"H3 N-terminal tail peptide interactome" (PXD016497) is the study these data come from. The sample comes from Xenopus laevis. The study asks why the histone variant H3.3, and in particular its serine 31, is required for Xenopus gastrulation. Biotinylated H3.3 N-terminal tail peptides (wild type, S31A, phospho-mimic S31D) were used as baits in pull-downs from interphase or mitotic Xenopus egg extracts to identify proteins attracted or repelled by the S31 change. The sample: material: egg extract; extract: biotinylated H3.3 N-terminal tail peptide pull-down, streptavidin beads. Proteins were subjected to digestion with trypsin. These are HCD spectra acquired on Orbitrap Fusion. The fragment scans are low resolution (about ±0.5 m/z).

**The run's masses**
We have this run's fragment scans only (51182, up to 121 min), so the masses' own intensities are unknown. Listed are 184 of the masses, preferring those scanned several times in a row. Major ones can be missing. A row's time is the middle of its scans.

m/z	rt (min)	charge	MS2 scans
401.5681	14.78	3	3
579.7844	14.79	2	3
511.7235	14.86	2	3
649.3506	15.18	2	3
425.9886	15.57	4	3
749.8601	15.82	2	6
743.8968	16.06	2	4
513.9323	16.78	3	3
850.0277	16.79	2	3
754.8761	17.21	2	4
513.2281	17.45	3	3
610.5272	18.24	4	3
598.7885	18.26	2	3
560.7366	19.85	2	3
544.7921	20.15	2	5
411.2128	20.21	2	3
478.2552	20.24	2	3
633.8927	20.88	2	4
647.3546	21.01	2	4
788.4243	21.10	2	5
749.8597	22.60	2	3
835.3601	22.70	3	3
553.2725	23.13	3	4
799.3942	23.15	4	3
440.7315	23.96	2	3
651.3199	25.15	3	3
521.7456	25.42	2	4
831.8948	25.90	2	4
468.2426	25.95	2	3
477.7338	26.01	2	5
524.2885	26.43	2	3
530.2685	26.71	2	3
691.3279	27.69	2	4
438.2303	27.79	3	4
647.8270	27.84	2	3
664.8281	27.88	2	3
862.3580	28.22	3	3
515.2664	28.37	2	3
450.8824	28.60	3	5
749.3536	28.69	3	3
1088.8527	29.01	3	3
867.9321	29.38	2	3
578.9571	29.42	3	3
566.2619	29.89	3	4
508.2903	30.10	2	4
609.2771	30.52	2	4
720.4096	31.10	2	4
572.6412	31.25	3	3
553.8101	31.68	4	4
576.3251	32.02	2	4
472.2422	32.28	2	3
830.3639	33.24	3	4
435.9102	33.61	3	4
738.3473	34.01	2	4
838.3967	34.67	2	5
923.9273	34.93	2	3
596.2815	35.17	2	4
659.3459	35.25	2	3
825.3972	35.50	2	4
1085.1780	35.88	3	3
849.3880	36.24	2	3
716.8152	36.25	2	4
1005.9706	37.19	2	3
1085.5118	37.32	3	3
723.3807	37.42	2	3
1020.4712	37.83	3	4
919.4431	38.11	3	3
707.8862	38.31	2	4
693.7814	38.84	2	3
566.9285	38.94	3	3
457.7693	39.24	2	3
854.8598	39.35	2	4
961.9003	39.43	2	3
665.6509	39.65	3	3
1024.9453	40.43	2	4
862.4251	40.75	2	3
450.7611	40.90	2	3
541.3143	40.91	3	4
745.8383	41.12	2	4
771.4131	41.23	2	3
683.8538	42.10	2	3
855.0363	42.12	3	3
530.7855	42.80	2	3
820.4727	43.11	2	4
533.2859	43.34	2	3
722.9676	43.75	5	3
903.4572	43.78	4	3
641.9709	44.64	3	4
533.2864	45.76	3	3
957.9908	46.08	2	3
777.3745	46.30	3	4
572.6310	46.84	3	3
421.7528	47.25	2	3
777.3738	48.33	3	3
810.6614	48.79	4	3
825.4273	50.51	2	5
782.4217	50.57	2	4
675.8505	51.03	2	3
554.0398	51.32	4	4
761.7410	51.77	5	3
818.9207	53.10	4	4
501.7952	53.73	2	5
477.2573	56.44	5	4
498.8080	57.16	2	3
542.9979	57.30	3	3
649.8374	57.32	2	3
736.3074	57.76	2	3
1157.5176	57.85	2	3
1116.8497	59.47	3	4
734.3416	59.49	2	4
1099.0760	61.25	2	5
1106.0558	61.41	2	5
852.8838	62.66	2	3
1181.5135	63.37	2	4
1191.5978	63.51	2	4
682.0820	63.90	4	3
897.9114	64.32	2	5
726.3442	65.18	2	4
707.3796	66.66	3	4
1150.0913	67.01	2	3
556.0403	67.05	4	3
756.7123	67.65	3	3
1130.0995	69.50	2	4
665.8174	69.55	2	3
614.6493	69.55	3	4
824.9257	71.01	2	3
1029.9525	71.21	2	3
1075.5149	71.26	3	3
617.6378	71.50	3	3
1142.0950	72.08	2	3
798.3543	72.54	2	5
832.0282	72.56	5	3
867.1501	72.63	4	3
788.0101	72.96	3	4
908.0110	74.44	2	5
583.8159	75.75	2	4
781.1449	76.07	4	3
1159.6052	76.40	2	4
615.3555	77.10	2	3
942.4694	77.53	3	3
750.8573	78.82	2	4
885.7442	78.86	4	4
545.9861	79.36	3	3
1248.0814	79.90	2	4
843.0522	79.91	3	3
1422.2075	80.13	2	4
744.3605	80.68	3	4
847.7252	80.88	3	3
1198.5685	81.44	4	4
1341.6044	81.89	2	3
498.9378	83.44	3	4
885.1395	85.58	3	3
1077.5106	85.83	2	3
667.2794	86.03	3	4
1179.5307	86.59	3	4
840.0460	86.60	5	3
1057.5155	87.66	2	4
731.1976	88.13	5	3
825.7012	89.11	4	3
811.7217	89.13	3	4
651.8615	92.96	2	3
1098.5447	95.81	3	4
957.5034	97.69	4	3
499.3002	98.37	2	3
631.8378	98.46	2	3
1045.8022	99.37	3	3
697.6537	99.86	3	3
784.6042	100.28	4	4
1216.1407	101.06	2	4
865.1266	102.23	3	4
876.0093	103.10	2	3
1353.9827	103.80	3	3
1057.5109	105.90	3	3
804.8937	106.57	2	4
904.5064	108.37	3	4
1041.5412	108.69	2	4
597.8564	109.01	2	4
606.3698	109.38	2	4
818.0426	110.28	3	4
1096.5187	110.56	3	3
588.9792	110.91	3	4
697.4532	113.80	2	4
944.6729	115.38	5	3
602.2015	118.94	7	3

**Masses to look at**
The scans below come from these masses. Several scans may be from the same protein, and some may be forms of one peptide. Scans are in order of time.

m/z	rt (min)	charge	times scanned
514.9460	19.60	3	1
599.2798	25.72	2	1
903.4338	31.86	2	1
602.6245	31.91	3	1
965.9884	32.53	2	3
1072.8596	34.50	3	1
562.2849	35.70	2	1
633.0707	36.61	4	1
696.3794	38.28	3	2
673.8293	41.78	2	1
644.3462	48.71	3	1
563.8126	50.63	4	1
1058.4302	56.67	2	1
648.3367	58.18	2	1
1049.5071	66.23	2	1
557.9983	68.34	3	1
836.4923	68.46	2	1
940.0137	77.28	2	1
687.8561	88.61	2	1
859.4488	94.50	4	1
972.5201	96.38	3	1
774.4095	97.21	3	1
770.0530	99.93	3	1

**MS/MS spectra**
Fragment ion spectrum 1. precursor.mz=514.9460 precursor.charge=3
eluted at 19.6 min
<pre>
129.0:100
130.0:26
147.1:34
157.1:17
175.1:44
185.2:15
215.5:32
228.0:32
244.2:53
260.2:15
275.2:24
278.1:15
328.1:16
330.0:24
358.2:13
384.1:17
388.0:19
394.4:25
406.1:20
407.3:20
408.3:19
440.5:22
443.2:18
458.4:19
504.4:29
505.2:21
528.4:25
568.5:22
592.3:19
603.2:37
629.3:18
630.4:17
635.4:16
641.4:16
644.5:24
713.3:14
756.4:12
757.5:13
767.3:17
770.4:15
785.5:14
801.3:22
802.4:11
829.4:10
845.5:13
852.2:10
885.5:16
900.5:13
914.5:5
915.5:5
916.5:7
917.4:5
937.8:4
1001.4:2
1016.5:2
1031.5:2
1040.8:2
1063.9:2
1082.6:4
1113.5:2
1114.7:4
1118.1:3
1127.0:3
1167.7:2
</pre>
Peak annotations: y1 at 175.1 | y3 2+ at 215.5 | y5 2+ at 330.0 | y6 2+ at 394.4 | y7 at 916.5 | y10 2+ at 644.5 | b2 2+ at 129.0 | b6 at 756.4 | b7 at 885.5 | b7 2+ at 443.2 | b9 at 1113.5 | y1-H2O at 157.1 | y4-NH3 at 528.4 | y5-NH3 at 641.4 | a2 at 228.0 | b10 2+ or y10-H2O 2+ at 635.4
Interpretation: VRELEEELDRVR (confidence 99%)

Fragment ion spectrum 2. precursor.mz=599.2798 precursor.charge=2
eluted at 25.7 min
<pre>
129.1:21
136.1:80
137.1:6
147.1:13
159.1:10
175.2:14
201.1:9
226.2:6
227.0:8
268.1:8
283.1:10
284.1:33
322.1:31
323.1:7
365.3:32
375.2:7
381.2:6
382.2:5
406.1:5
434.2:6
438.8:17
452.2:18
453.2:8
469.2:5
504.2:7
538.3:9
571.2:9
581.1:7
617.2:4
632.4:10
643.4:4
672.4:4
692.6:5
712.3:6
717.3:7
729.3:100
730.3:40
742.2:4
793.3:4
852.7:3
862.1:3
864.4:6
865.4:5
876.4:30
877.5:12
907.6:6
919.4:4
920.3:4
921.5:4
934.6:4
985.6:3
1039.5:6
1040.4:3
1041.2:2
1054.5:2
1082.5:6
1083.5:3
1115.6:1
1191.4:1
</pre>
Peak annotations: y1 at 175.2 | y3 at 375.2 | y4 at 504.2 | y5 at 632.4 | y6 at 729.3 | y6 2+ at 365.3 | y7 at 876.4 | y7 2+ at 438.8 | y8 at 1039.5 | b2 at 159.1 | b3 at 322.1 | b4 at 469.2 | y6-NH3 at 712.3 | b4-NH3 at 452.2 | a5 at 538.3 | Y immonium at 136.1 | y6 isotope at 730.3 | y7 isotope at 877.5 | y8 isotope at 1040.4
Interpretation: TGYFPQEAER (confidence 99%)

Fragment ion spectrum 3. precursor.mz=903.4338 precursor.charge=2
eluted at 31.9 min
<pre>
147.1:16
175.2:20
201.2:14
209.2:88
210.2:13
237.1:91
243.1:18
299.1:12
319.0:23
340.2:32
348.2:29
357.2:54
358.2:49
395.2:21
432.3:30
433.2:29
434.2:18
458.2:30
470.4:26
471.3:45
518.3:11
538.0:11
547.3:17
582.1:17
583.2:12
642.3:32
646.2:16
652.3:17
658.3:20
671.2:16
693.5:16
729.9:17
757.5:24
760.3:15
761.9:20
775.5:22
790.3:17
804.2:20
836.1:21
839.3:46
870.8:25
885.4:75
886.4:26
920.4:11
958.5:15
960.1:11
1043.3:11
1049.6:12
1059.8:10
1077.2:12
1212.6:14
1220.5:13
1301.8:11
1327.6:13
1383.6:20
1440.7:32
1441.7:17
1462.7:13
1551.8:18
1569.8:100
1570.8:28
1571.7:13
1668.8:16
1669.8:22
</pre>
Peak annotations: y1 at 175.2 | y4 at 458.2 | y11 at 1049.6 | y12 at 1212.6 | y15 at 1383.6 | y16 at 1440.7 | y17 at 1569.8 | y18 at 1668.8 | b2 at 237.1 | b8 at 757.5 | b9 at 920.4 | y17-H2O at 1551.8 | b3-H2O at 348.2 | a2 at 209.2 | a4 at 395.2 | y16 isotope at 1441.7 | y17 isotope at 1570.8
Interpretation: HVEGGGGYYGGAGADVLAR (confidence 99%)

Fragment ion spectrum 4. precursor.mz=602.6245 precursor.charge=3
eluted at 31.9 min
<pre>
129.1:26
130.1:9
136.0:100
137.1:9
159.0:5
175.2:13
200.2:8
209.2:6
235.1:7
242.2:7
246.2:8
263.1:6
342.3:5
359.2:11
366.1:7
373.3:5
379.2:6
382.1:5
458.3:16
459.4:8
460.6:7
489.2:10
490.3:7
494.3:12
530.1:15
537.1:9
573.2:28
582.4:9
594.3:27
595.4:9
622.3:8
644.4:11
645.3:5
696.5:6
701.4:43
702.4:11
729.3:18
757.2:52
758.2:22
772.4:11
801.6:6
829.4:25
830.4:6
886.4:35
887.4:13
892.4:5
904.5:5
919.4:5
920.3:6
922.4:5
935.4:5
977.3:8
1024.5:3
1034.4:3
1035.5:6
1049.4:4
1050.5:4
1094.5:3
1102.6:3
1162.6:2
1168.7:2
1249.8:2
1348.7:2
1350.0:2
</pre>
Same neutral mass as scan 3, at another charge and at about the same time. Shared peaks include scan 3's b8, b9, y1, y4 and y11.
Peak annotations: y1 at 175.2 | y2 at 246.2 | y3 at 359.2 | y4 at 458.3 | y5 at 573.2 | y6 at 644.4 | y7 at 701.4 | y8 at 772.4 | y9 at 829.4 | y10 at 886.4 | y11 at 1049.4 | b3 at 366.1 | b6 at 537.1 | b7 at 594.3 | b8 at 757.2 | b8 2+ at 379.2 | b9 at 920.3 | b9 2+ at 460.6 | b10 at 977.3 | b10 2+ at 489.2 | b11 at 1034.4 | b13 at 1162.6 | b15 at 1348.7 | a2 at 209.2 | a8 at 729.3 | Y immonium at 136.0 | b7 isotope at 595.4 | y6 isotope at 645.3 | y7 isotope at 702.4 | b8 isotope at 758.2 | y9 isotope at 830.4 | y10 isotope at 887.4
Interpretation: HVEGGGGYYGGAGADVLAR (confidence 99%)

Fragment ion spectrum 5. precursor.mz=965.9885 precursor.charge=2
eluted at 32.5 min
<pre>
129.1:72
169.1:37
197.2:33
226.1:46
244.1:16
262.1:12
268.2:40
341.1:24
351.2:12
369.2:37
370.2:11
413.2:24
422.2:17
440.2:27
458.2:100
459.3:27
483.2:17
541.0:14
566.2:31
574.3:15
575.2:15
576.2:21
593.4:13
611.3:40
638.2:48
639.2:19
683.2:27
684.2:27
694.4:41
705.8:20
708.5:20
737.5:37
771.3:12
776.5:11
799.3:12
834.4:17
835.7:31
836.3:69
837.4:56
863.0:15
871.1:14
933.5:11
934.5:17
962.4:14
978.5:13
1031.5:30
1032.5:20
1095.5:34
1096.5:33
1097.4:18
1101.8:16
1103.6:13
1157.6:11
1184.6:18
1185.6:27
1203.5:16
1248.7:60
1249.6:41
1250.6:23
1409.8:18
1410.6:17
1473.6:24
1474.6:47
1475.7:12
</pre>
Peak annotations: y3 at 262.1 | y5 at 458.2 | y7 at 683.2 | y11 at 1095.5 | b5 at 483.2 | b6 at 611.3 | b7 at 708.5 | b8 at 836.3 | b9 at 933.5 | b12 at 1248.7 | b14 at 1473.6 | b14 2+ at 737.5 | b16 2+ at 835.7 | b17 2+ at 871.1 | y3-H2O at 244.1 | y5-H2O at 440.2 | b4-NH3 at 351.2 | b6-H2O at 593.4 | y5 isotope at 459.3 | b12 isotope at 1249.6
Interpretation: AAKPDQPQPPAM[Oxidation]PQPVATA (confidence 99%)

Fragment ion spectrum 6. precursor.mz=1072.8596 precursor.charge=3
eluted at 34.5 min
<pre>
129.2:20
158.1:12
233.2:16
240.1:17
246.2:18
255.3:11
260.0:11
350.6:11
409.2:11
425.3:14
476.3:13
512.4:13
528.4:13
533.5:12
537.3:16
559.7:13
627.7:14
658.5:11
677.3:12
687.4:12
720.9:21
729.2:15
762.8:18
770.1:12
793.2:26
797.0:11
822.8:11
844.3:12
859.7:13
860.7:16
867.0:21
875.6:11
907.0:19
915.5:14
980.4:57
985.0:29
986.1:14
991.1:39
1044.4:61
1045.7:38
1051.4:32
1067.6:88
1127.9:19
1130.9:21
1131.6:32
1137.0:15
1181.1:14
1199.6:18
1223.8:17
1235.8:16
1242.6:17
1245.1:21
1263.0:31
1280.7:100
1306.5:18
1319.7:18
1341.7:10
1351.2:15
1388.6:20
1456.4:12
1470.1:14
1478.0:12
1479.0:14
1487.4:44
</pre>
Peak annotations: y2 at 246.2 | y6 at 658.5 | y11 at 1130.9 | y27 2+ at 1479.0 | b4 2+ at 260.0 | b6 at 762.8 | b13 2+ at 793.2 | b18 2+ at 1044.4 | b20 2+ at 1137.0 | b22 2+ at 1245.1 | y27-H2O 2+ at 1470.1 | b22-H2O 2+ at 1235.8 | b25 3+ or b16 2+ at 915.5
Interpretation: FLEKDESIRVTHESSAQEGQSEAPSIDVK (confidence 99%)

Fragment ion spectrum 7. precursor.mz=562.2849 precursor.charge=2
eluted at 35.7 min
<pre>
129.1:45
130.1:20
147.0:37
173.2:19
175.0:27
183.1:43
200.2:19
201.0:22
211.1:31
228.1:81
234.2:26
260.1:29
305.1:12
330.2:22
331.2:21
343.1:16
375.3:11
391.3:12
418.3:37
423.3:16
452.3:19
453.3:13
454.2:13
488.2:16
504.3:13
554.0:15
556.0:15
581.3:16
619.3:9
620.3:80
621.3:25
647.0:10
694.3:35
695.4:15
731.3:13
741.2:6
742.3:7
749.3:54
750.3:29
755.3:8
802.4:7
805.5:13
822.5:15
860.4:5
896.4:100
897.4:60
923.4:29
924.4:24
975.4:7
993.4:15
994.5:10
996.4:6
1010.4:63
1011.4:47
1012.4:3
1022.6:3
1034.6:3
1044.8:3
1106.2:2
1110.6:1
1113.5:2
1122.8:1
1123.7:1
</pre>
Peak annotations: y1 at 147.0 | y2 at 260.1 | y3 at 331.2 | y4 at 418.3 | y6 at 620.3 | y7 at 749.3 | y8 at 896.4 | y9 at 1010.4 | b2 at 228.1 | b4 at 504.3 | y1-H2O at 129.1 | y7-H2O at 731.3 | y9-NH3 at 993.4 | b2-NH3 at 211.1 | a2 at 200.2 | b3 or y7 2+ at 375.3 | y6 isotope at 621.3 | y7 isotope at 750.3 | y8 isotope at 897.4 | y9-NH3 isotope at 994.5 | y9 isotope at 1011.4
Interpretation: LNFESDSALK (confidence 99%)

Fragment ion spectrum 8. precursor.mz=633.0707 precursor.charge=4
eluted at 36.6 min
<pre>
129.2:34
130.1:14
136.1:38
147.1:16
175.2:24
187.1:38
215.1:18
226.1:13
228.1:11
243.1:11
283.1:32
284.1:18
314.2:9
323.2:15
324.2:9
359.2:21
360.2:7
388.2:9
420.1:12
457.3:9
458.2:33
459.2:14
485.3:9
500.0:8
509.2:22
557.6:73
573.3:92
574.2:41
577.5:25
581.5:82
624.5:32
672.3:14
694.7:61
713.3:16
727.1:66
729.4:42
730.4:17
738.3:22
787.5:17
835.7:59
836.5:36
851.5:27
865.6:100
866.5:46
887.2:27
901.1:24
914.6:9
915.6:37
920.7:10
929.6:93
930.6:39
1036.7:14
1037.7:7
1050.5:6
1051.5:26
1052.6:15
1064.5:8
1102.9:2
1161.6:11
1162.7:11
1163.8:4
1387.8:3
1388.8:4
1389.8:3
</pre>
Peak annotations: y1 at 175.2 | y3 at 359.2 | y4 at 458.2 | y5 at 573.3 | y6 at 672.3 | y7 at 729.4 | y10 at 914.6 | b5 2+ at 283.1 | b10 at 1161.6 | b10 2+ at 581.5 | b13 2+ at 727.1 | b16 2+ at 865.6 | b16 3+ at 577.5 | b17 2+ at 901.1 | b18 2+ at 929.6 | b20 2+ at 1036.7 | y2-H2O at 228.1 | Y immonium at 136.1 | y3 isotope at 360.2 | y4 isotope at 459.2 | y5 isotope at 574.2 | y7 isotope at 730.4
Interpretation: [Acetyl]-SAAHRPVERDGAYYGGAGVDVLAR (confidence 99%)

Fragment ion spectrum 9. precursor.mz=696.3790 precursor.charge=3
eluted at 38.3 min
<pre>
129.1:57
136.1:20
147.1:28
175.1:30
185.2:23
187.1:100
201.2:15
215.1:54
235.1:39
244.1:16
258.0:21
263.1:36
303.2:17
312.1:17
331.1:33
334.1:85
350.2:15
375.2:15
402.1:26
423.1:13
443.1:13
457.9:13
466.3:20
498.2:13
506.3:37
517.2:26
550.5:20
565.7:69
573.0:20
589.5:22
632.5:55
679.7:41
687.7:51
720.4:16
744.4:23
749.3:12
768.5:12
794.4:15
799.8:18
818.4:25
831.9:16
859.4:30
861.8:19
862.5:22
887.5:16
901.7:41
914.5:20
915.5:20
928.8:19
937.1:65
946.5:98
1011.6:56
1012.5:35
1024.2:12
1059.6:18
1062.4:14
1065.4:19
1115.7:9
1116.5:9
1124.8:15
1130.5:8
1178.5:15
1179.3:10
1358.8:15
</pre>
Peak annotations: y1 at 175.1 | y2 at 303.2 | y9 at 914.5 | y9 2+ at 457.9 | y10 at 1011.6 | y10 2+ at 506.3 | y11 at 1124.8 | y13 at 1358.8 | y13 2+ at 679.7 | y17 2+ at 901.7 | y18 2+ at 937.1 | b2 at 215.1 | b9-NH3 at 946.5 | a2 at 187.1 | y10 isotope at 1012.5
Interpretation: TLASENIPHLPPGGELASKR (confidence 90%)

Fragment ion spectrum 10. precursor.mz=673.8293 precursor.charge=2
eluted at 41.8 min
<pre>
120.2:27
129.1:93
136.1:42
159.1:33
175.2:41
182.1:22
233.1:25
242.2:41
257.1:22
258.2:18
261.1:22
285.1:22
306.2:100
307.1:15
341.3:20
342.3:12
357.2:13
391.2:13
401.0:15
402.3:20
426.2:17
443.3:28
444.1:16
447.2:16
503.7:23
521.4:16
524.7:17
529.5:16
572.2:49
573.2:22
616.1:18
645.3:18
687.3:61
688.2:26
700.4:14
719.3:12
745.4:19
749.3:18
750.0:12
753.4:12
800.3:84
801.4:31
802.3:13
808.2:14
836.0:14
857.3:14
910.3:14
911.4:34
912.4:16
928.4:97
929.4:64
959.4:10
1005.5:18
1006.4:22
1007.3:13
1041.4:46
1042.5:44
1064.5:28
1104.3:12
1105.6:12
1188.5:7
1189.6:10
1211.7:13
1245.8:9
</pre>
Peak annotations: y1 at 175.2 | y3 at 443.3 | y4 at 572.2 | y5 at 687.3 | y6 at 800.3 | y7 at 928.4 | y8 at 1041.4 | y9 at 1188.5 | b2 at 159.1 | y3-NH3 at 426.2 | y7-NH3 at 911.4 | a4 at 391.2 | y2 or b3 at 306.2 | y8 2+ or b9 2+ at 521.4 | y4 isotope at 573.2 | y5 isotope at 688.2 | y6 isotope at 801.4 | y7-NH3 isotope at 912.4 | y7 isotope at 929.4
Interpretation: TGFLQIDEHMR (confidence 99%)

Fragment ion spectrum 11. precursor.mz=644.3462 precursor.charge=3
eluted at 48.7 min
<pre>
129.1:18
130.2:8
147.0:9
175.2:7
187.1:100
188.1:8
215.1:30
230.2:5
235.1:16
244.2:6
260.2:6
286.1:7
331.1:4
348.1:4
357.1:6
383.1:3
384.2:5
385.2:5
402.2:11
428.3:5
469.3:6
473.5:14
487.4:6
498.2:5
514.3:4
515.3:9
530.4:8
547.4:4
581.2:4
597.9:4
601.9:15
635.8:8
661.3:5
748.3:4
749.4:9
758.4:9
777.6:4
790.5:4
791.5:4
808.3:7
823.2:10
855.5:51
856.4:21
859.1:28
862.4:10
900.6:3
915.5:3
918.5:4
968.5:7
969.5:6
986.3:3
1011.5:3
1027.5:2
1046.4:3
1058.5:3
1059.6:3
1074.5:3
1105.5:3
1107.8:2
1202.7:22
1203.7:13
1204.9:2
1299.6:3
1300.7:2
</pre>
Relative to scan 9, the neutral mass is about 156.10 Da lighter. Recurring here: scan 9's b2. Moved by the same mass, divided by the ion's charge: scan 9's y2 to 147.0 (y1 here), y9 to 758.4 (y8 here), y10 to 855.5 (y9 here), y10 2+ to 428.3 (y9 2+ here), y11 to 968.5 (y10 here).
Peak annotations: y1 at 147.0 | y5 at 547.4 | y7 at 661.3 | y8 at 758.4 | y9 at 855.5 | y9 2+ at 428.3 | y10 at 968.5 | y11 at 1105.5 | y12 at 1202.7 | y12 2+ at 601.9 | y16 2+ at 823.2 | y17 2+ at 859.1 | y18 2+ at 915.5 | b2 at 215.1 | b3 at 286.1 | b12 2+ at 635.8 | y1-H2O at 129.1 | b8-H2O at 808.3 | b10-H2O at 1058.5 | a2 at 187.1 | b9-H2O 2+ or b9-NH3 2+ at 473.5 | y9 isotope at 856.4 | y12 isotope at 1203.7
Interpretation: TLASENIPHLPPGGELASK (confidence 99%)

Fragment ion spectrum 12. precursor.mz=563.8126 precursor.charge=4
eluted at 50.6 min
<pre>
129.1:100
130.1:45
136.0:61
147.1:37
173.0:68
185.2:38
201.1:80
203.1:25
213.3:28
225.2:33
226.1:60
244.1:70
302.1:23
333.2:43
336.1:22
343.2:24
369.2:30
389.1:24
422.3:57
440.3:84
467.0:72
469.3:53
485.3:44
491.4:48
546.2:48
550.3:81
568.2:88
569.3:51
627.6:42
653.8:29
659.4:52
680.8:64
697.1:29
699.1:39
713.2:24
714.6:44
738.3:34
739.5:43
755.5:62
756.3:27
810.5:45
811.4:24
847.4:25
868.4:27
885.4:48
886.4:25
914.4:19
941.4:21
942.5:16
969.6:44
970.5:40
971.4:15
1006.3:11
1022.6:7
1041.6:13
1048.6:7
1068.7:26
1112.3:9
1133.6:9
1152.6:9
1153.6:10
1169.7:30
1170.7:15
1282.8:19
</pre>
Peak annotations: y1 at 147.1 | y2 at 244.1 | y4 at 469.3 | y6 at 627.6 | y7 at 755.5 | y8 at 868.4 | y9 at 969.6 | y9 2+ at 485.3 | y10 at 1068.7 | y11 at 1169.7 | y14 2+ at 713.2 | b2 at 225.2 | b5 at 568.2 | b6 2+ at 333.2 | b8 at 885.4 | b18 2+ at 941.4 | y1-H2O at 129.1 | y2-H2O at 226.1 | y20-H2O 2+ at 1048.6 | b5-H2O at 550.3 | Y immonium at 136.0 | y7 isotope at 756.3 | b8 isotope at 886.4 | y11 isotope at 1170.7
Interpretation: HSIETPYGVVTVTIQGTPKPK (confidence 99%)

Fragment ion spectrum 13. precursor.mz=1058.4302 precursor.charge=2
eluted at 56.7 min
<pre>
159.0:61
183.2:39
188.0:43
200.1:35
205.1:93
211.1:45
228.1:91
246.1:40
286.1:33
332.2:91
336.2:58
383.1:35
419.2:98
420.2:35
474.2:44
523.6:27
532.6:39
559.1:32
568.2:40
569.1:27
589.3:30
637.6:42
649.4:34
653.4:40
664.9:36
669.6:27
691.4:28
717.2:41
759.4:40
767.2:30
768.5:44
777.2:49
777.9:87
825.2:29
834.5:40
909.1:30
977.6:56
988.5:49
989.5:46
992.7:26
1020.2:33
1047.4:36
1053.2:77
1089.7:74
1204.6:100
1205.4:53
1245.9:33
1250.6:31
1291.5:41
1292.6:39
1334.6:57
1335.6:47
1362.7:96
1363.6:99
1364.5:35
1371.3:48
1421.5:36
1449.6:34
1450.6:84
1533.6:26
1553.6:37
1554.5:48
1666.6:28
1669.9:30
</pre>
Peak annotations: y1 at 205.1 | y2 at 336.2 | y7 at 825.2 | b2 at 228.1 | b8 at 988.5 | b9 at 1089.7 | b10 at 1204.6 | b11 at 1291.5 | b12 at 1362.7 | b13 at 1449.6 | b2-NH3 at 211.1 | b14-NH3 at 1533.6 | a2 at 200.1 | W immonium at 159.0 | b10 isotope at 1205.4 | b11 isotope at 1292.6 | b12 isotope at 1363.6
Interpretation: LNPYRNDDTDSASTDDMW (confidence 99%)

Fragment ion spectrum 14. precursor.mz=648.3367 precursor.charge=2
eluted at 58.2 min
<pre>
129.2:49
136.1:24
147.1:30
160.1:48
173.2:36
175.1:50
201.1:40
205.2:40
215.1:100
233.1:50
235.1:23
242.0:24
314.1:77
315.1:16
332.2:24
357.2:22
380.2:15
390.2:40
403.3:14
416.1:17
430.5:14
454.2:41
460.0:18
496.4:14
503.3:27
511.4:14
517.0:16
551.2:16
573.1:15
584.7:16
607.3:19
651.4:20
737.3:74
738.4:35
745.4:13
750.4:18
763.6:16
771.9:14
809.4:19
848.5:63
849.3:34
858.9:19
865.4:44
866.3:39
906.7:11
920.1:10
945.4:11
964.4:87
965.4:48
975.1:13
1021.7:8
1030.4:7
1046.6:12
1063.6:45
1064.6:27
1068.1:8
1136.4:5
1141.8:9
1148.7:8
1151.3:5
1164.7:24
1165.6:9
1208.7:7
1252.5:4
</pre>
Peak annotations: y1 at 147.1 | y3 at 390.2 | y4 at 503.3 | y6 at 737.3 | y7 at 865.4 | y8 at 964.4 | y9 at 1063.6 | y10 at 1164.7 | b2 at 233.1 | b3 at 332.2 | y1-H2O at 129.2 | y9-NH3 at 1046.6 | b2-H2O at 215.1 | b3-H2O at 314.1 | a2 at 205.2 | a4 at 403.3 | y6 isotope at 738.4 | y8 isotope at 965.4 | y9 isotope at 1064.6 | y10 isotope at 1165.6
Interpretation: MTVVQSFLNEK (confidence 50%); else MTVVQSFINEK (confidence 50%)

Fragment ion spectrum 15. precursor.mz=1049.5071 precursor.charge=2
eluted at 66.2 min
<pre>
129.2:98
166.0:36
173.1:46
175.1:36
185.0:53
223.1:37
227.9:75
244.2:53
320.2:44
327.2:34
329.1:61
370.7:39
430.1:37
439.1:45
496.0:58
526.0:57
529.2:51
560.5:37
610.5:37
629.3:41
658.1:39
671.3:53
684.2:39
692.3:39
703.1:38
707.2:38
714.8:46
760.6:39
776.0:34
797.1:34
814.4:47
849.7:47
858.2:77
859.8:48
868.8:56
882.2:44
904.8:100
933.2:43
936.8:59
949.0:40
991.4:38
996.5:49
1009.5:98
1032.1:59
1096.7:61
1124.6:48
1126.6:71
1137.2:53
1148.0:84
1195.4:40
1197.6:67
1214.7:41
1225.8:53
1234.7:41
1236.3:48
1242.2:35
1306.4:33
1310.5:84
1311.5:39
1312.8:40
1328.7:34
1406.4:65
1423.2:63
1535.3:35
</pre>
Peak annotations: y1 at 175.1 | y6 at 671.3 | y10 at 1009.5 | y12 at 1137.2 | y13 at 1234.7 | y15 at 1406.4 | b4 at 439.1 | b5 at 496.0 | b7 at 692.3
Interpretation: HGDEGVPGDPGAAGPLGPRGER (confidence 90%)

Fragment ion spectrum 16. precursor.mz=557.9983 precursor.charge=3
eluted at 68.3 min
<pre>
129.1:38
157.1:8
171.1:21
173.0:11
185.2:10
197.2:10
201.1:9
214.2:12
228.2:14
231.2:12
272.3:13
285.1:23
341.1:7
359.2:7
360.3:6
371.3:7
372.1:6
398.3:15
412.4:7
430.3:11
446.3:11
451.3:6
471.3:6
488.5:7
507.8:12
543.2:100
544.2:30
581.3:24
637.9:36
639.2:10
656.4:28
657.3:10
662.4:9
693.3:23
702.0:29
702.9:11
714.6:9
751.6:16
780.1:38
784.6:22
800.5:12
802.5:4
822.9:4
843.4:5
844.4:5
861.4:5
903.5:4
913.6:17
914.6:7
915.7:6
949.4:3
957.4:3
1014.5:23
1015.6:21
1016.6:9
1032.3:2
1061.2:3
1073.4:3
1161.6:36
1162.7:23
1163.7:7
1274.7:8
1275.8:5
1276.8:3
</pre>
Peak annotations: y3 at 359.2 | y4 at 446.3 | y5 at 543.2 | y5 2+ at 272.3 | y6 at 656.4 | y7 at 784.6 | y8 at 913.6 | y9 at 1014.5 | y9 2+ at 507.8 | y10 at 1161.6 | y10 2+ at 581.3 | y11 at 1274.7 | y11 2+ at 637.9 | y12 2+ at 702.0 | y13 2+ at 751.6 | y14 2+ at 780.1 | b2 at 171.1 | b4 at 398.3 | y3-H2O at 341.1 | b7-H2O 2+ at 371.3 | y5 isotope at 544.2 | y8 isotope at 914.6 | y10 isotope at 1162.7 | y11 isotope at 1275.8
Interpretation: LGVQIFTEKLPSARL (confidence 99%)

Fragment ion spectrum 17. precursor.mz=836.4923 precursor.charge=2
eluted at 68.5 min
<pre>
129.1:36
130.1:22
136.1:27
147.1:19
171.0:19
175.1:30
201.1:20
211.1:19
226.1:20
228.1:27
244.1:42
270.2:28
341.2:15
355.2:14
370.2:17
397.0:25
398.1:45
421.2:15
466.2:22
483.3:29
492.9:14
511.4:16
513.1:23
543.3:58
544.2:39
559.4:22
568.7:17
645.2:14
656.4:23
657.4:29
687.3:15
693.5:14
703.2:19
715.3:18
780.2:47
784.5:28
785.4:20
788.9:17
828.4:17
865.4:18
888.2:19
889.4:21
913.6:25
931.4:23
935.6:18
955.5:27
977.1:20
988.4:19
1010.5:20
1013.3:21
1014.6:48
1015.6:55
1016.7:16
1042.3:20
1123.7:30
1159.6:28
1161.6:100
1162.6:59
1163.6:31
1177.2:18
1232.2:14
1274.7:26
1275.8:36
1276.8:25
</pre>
Same neutral mass as scan 16, at another charge and at about the same time. The peaks in common include scan 16's y5, y6, y7, y8, y9, y10, y11 and y14 2+.
Peak annotations: y5 at 543.3 | y6 at 656.4 | y7 at 784.5 | y8 at 913.6 | y9 at 1014.6 | y10 at 1161.6 | y11 at 1274.7 | y14 2+ at 780.2 | b2 at 171.0 | b3 at 270.2 | b4 at 398.1 | b5 at 511.4 | b12 2+ at 657.4 | y3-H2O at 341.2 | a4 at 370.2 | a5 at 483.3 | y10 isotope at 1162.6
Interpretation: LGVQIFTEKLPSARL (confidence 99%)

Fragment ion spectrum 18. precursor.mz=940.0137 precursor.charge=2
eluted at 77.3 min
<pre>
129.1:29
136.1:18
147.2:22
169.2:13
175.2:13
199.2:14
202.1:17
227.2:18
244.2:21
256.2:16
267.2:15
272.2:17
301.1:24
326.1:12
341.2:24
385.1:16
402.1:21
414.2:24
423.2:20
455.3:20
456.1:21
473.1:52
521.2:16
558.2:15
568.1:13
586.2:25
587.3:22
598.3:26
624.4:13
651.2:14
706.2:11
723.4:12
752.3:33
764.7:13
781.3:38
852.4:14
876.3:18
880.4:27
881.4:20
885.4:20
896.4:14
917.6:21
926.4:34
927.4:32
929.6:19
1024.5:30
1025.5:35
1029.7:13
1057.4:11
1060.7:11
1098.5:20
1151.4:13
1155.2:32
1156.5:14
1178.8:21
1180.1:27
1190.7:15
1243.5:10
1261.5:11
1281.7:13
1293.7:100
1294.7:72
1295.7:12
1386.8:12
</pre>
Peak annotations: y1 at 147.2 | y4 at 414.2 | y9 at 927.4 | y13 at 1293.7 | b2 at 202.1 | b4 at 402.1 | b5 at 473.1 | b6 at 586.2 | y1-H2O at 129.1 | y8-H2O at 852.4 | b4-NH3 at 385.1 | b5-NH3 at 456.1 | b6-H2O at 568.1 | a6 at 558.2 | b5-H2O or y9-H2O 2+ at 455.3 | y13 isotope at 1294.7
Interpretation: NSAEAIPVVAGDIEVPVAK (confidence 90%)

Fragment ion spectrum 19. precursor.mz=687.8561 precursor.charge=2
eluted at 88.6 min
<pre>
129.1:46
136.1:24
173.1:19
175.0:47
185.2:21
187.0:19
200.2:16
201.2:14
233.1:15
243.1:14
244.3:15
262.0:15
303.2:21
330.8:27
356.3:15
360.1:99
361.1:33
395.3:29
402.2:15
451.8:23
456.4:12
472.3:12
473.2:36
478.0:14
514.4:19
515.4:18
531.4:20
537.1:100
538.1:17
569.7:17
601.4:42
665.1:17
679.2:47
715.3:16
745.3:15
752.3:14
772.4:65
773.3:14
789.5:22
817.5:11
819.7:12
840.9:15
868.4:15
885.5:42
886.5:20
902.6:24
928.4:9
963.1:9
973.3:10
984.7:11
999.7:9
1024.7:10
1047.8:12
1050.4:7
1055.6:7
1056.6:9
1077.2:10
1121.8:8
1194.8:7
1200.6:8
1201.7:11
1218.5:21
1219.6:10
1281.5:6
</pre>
Peak annotations: y1 at 175.0 | y2 at 262.0 | y4 at 531.4 | y5 2+ at 330.8 | y6 at 789.5 | y6 2+ at 395.3 | y7 at 902.6 | y7 2+ at 451.8 | y9 2+ at 537.1 | y10 at 1201.7 | y10 2+ at 601.4 | b2 at 303.2 | b3 at 360.1 | b4 at 473.2 | b6 at 715.3 | b10 at 1200.6 | y2-H2O at 244.3 | y4-NH3 at 514.4 | y6-NH3 at 772.4 | y7-NH3 at 885.5 | y9-NH3 at 1055.6 | prec-H2O 2+ at 679.2 | b3 isotope at 361.1 | y6-NH3 isotope at 773.3 | y7-NH3 isotope at 886.5
Interpretation: [Acetyl]-MEGLIEELRSR (confidence 99%)

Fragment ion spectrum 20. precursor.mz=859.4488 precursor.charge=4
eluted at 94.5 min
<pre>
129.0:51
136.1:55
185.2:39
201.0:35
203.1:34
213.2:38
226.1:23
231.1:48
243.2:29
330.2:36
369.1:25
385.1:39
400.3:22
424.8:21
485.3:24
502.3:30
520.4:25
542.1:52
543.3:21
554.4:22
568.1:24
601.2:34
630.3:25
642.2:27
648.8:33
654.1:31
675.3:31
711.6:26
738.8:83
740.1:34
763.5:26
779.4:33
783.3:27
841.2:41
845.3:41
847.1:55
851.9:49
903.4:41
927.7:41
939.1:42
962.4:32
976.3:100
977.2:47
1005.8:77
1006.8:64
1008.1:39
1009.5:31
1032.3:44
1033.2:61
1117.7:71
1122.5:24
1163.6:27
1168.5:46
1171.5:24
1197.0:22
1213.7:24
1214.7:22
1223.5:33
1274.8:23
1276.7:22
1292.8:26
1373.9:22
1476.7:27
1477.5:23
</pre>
Peak annotations: y13 at 1476.7 | y15 2+ at 851.9 | y17 2+ at 976.3 | y18 2+ at 1032.3 | y20 2+ at 1117.7 | y21 2+ at 1168.5 | y21 3+ at 779.4 | b2 at 231.1 | b3 at 330.2 | b5 at 502.3 | a2 at 203.1 | y13 isotope at 1477.5
Interpretation: MVVTAIGVNSQTGIIFTLLGAGENEEEKEKEK (confidence 90%)

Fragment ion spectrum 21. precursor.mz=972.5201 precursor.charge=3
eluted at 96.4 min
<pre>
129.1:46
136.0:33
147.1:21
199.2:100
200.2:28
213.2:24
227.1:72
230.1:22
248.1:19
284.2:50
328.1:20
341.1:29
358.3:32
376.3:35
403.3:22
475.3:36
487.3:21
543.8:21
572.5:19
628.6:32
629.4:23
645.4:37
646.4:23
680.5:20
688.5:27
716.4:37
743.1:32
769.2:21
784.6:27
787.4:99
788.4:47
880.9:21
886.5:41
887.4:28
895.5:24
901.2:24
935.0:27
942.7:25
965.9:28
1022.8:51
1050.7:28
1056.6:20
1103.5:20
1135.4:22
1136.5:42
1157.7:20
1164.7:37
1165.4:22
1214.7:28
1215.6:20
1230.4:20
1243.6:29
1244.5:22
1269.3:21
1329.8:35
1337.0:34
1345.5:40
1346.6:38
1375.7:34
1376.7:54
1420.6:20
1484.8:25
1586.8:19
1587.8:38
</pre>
Peak annotations: y1 at 147.1 | y2 at 248.1 | y3 at 376.3 | y4 at 475.3 | y6 at 645.4 | y7 at 716.4 | y8 at 787.4 | y9 at 886.5 | y13 at 1375.7 | y13 2+ at 688.5 | y15 at 1586.8 | y17 2+ at 901.2 | y19 2+ at 1022.8 | y24 2+ at 1243.6 | y26 2+ at 1345.5 | y27 3+ at 935.0 | b2 at 227.1 | b3 at 284.2 | b13 at 1329.8 | b22 2+ at 1136.5 | b23 2+ at 1164.7 | y1-H2O at 129.1 | y2-H2O at 230.1 | a2 at 199.2 | b12 or y23 2+ at 1214.7 | Y immonium at 136.0 | y8 isotope at 788.4 | y9 isotope at 887.4
Interpretation: LLGFGSALLDKVDPNPDNYVAAGIVQTK (confidence 99%)

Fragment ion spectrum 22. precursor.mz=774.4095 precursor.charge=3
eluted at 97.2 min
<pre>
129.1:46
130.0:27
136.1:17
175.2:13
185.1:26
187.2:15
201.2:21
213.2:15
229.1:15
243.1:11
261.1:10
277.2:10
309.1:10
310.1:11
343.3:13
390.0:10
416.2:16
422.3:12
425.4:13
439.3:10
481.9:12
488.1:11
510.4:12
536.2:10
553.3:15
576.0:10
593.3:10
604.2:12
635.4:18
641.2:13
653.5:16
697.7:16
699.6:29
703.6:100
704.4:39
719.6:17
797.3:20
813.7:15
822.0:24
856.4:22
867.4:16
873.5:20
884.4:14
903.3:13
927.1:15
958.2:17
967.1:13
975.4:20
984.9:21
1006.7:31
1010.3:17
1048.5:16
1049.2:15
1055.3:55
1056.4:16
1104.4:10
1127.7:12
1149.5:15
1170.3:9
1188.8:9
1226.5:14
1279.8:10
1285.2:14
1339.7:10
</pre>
Peak annotations: y1 at 175.2 | y3 at 416.2 | y4 at 553.3 | y4 2+ at 277.2 | y7 at 867.4 | y10 at 1226.5 | y11 at 1339.7 | y16 2+ at 958.2 | y17 2+ at 1006.7 | y18 2+ at 1055.3 | y18 3+ at 703.6 | y19 2+ at 1104.4 | b2 at 213.2 | b3 at 310.1 | b6 at 635.4 | b18 2+ at 1010.3 | y4-NH3 at 536.2 | a2 at 185.1
Interpretation: IVPPDLFAELCQQSVQHLQR (confidence 99%)

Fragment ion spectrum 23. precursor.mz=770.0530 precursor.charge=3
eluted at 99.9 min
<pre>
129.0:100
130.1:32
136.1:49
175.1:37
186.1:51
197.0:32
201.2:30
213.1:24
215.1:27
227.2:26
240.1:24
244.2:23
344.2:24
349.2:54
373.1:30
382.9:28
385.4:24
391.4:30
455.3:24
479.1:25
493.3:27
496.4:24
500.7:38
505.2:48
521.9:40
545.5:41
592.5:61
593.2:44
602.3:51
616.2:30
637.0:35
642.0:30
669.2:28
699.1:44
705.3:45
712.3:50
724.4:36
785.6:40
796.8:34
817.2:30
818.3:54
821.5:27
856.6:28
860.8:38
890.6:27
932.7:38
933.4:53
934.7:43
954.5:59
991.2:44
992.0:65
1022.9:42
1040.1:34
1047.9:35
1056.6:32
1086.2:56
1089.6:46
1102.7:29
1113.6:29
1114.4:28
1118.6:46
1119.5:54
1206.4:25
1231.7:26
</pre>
Peak annotations: y3 at 349.2 | y3 2+ at 175.1 | y5 at 505.2 | y7 at 705.3 | y8 at 818.3 | y9 at 933.4 | y11 at 1118.6 | y12 at 1231.7 | y18 2+ at 954.5 | y1-H2O at 129.0 | y2-H2O or y5-H2O 2+ at 244.2 | b6 or y12 2+ at 616.2
Interpretation: SANQTNIFNSIGQDLLSGVSDK (confidence 90%)

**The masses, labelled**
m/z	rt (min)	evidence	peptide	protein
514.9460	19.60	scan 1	VRELEEELDRVR	uba5
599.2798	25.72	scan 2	TGYFPQEAER	BAG domain-containing protein (A0A974DDW3)
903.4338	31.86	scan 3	HVEGGGGYYGGAGADVLAR	BAG domain-containing protein (A0A974DDW3)
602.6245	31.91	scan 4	HVEGGGGYYGGAGADVLAR	BAG domain-containing protein (A0A974DDW3)
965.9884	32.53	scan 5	AAKPDQPQPPAM[Oxidation]PQPVATA	rps3-a
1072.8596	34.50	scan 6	FLEKDESIRVTHESSAQEGQSEAPSIDVK	uchl3.L
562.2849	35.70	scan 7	LNFESDSALK	uchl3.L
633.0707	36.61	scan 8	[Acetyl]-SAAHRPVERDGAYYGGAGVDVLAR	a variant or close relative of BAG domain-containing protein (A0A974DDW3)
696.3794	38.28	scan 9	TLASENIPHLPPGGELASKR	ppm1a.S
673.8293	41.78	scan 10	TGFLQIDEHMR	ppm1a.S
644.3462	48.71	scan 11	TLASENIPHLPPGGELASK	ppm1a.S
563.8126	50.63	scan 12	HSIETPYGVVTVTIQGTPKPK	ndrg2
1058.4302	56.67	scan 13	LNPYRNDDTDSASTDDMW	ppm1a.S
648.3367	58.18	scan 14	MTVVQSFLNEK (I or L uncertain)	atp2b1.L
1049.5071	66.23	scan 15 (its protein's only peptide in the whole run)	HGDEGVPGDPGAAGPLGPRGER	col5a2.L (rests on one peptide)
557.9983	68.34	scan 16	LGVQIFTEKLPSARL	gnpat.S
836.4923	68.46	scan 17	LGVQIFTEKLPSARL	gnpat.S
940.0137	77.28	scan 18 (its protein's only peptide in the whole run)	NSAEAIPVVAGDIEVPVAK	Ig-like domain-containing protein (A0A974CGT6) (rests on one peptide)
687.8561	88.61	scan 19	[Acetyl]-MEGLIEELRSR	uba5
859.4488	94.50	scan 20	MVVTAIGVNSQTGIIFTLLGAGENEEEKEKEK	atp2b1.L
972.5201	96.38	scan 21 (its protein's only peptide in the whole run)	LLGFGSALLDKVDPNPDNYVAAGIVQTK	ap2a1.L (rests on one peptide)
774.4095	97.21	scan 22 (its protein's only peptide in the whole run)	IVPPDLFAELCQQSVQHLQR	commd6 (rests on one peptide)
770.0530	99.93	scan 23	SANQTNIFNSIGQDLLSGVSDK	scyl2.L

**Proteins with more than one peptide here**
- Scans 1 and 19: 2 peptides of Ubiquitin-like modifier-activating enzyme 5 (uba5, Q3KQ23). These scans cover residues 1-23 of its 397 residues.
- Scans 2, 3, 4 and 8: 3 peptides of BAG domain-containing protein (XELAEV_18018876mg, A0A974DDW3) or of its close relatives.
- Scans 6 and 7: 2 peptides of Ubiquitin carboxyl-terminal hydrolase (uchl3.L, Q5XHE2). These scans cover residues 111-120 and 137-165 of its 230 residues.
- Scans 9, 10, 11 and 13: 4 peptides of Protein phosphatase 1A (ppm1a.S, Q8AVG2). These scans cover residues 103-113, 337-356 and 366-383 of its 383 residues.
- Scans 14 and 20: 2 peptides of Calcium-transporting ATPase (atp2b1.L, A0A8J1MH84). These scans cover residues 270-301 and 479-489 of its 1243 residues.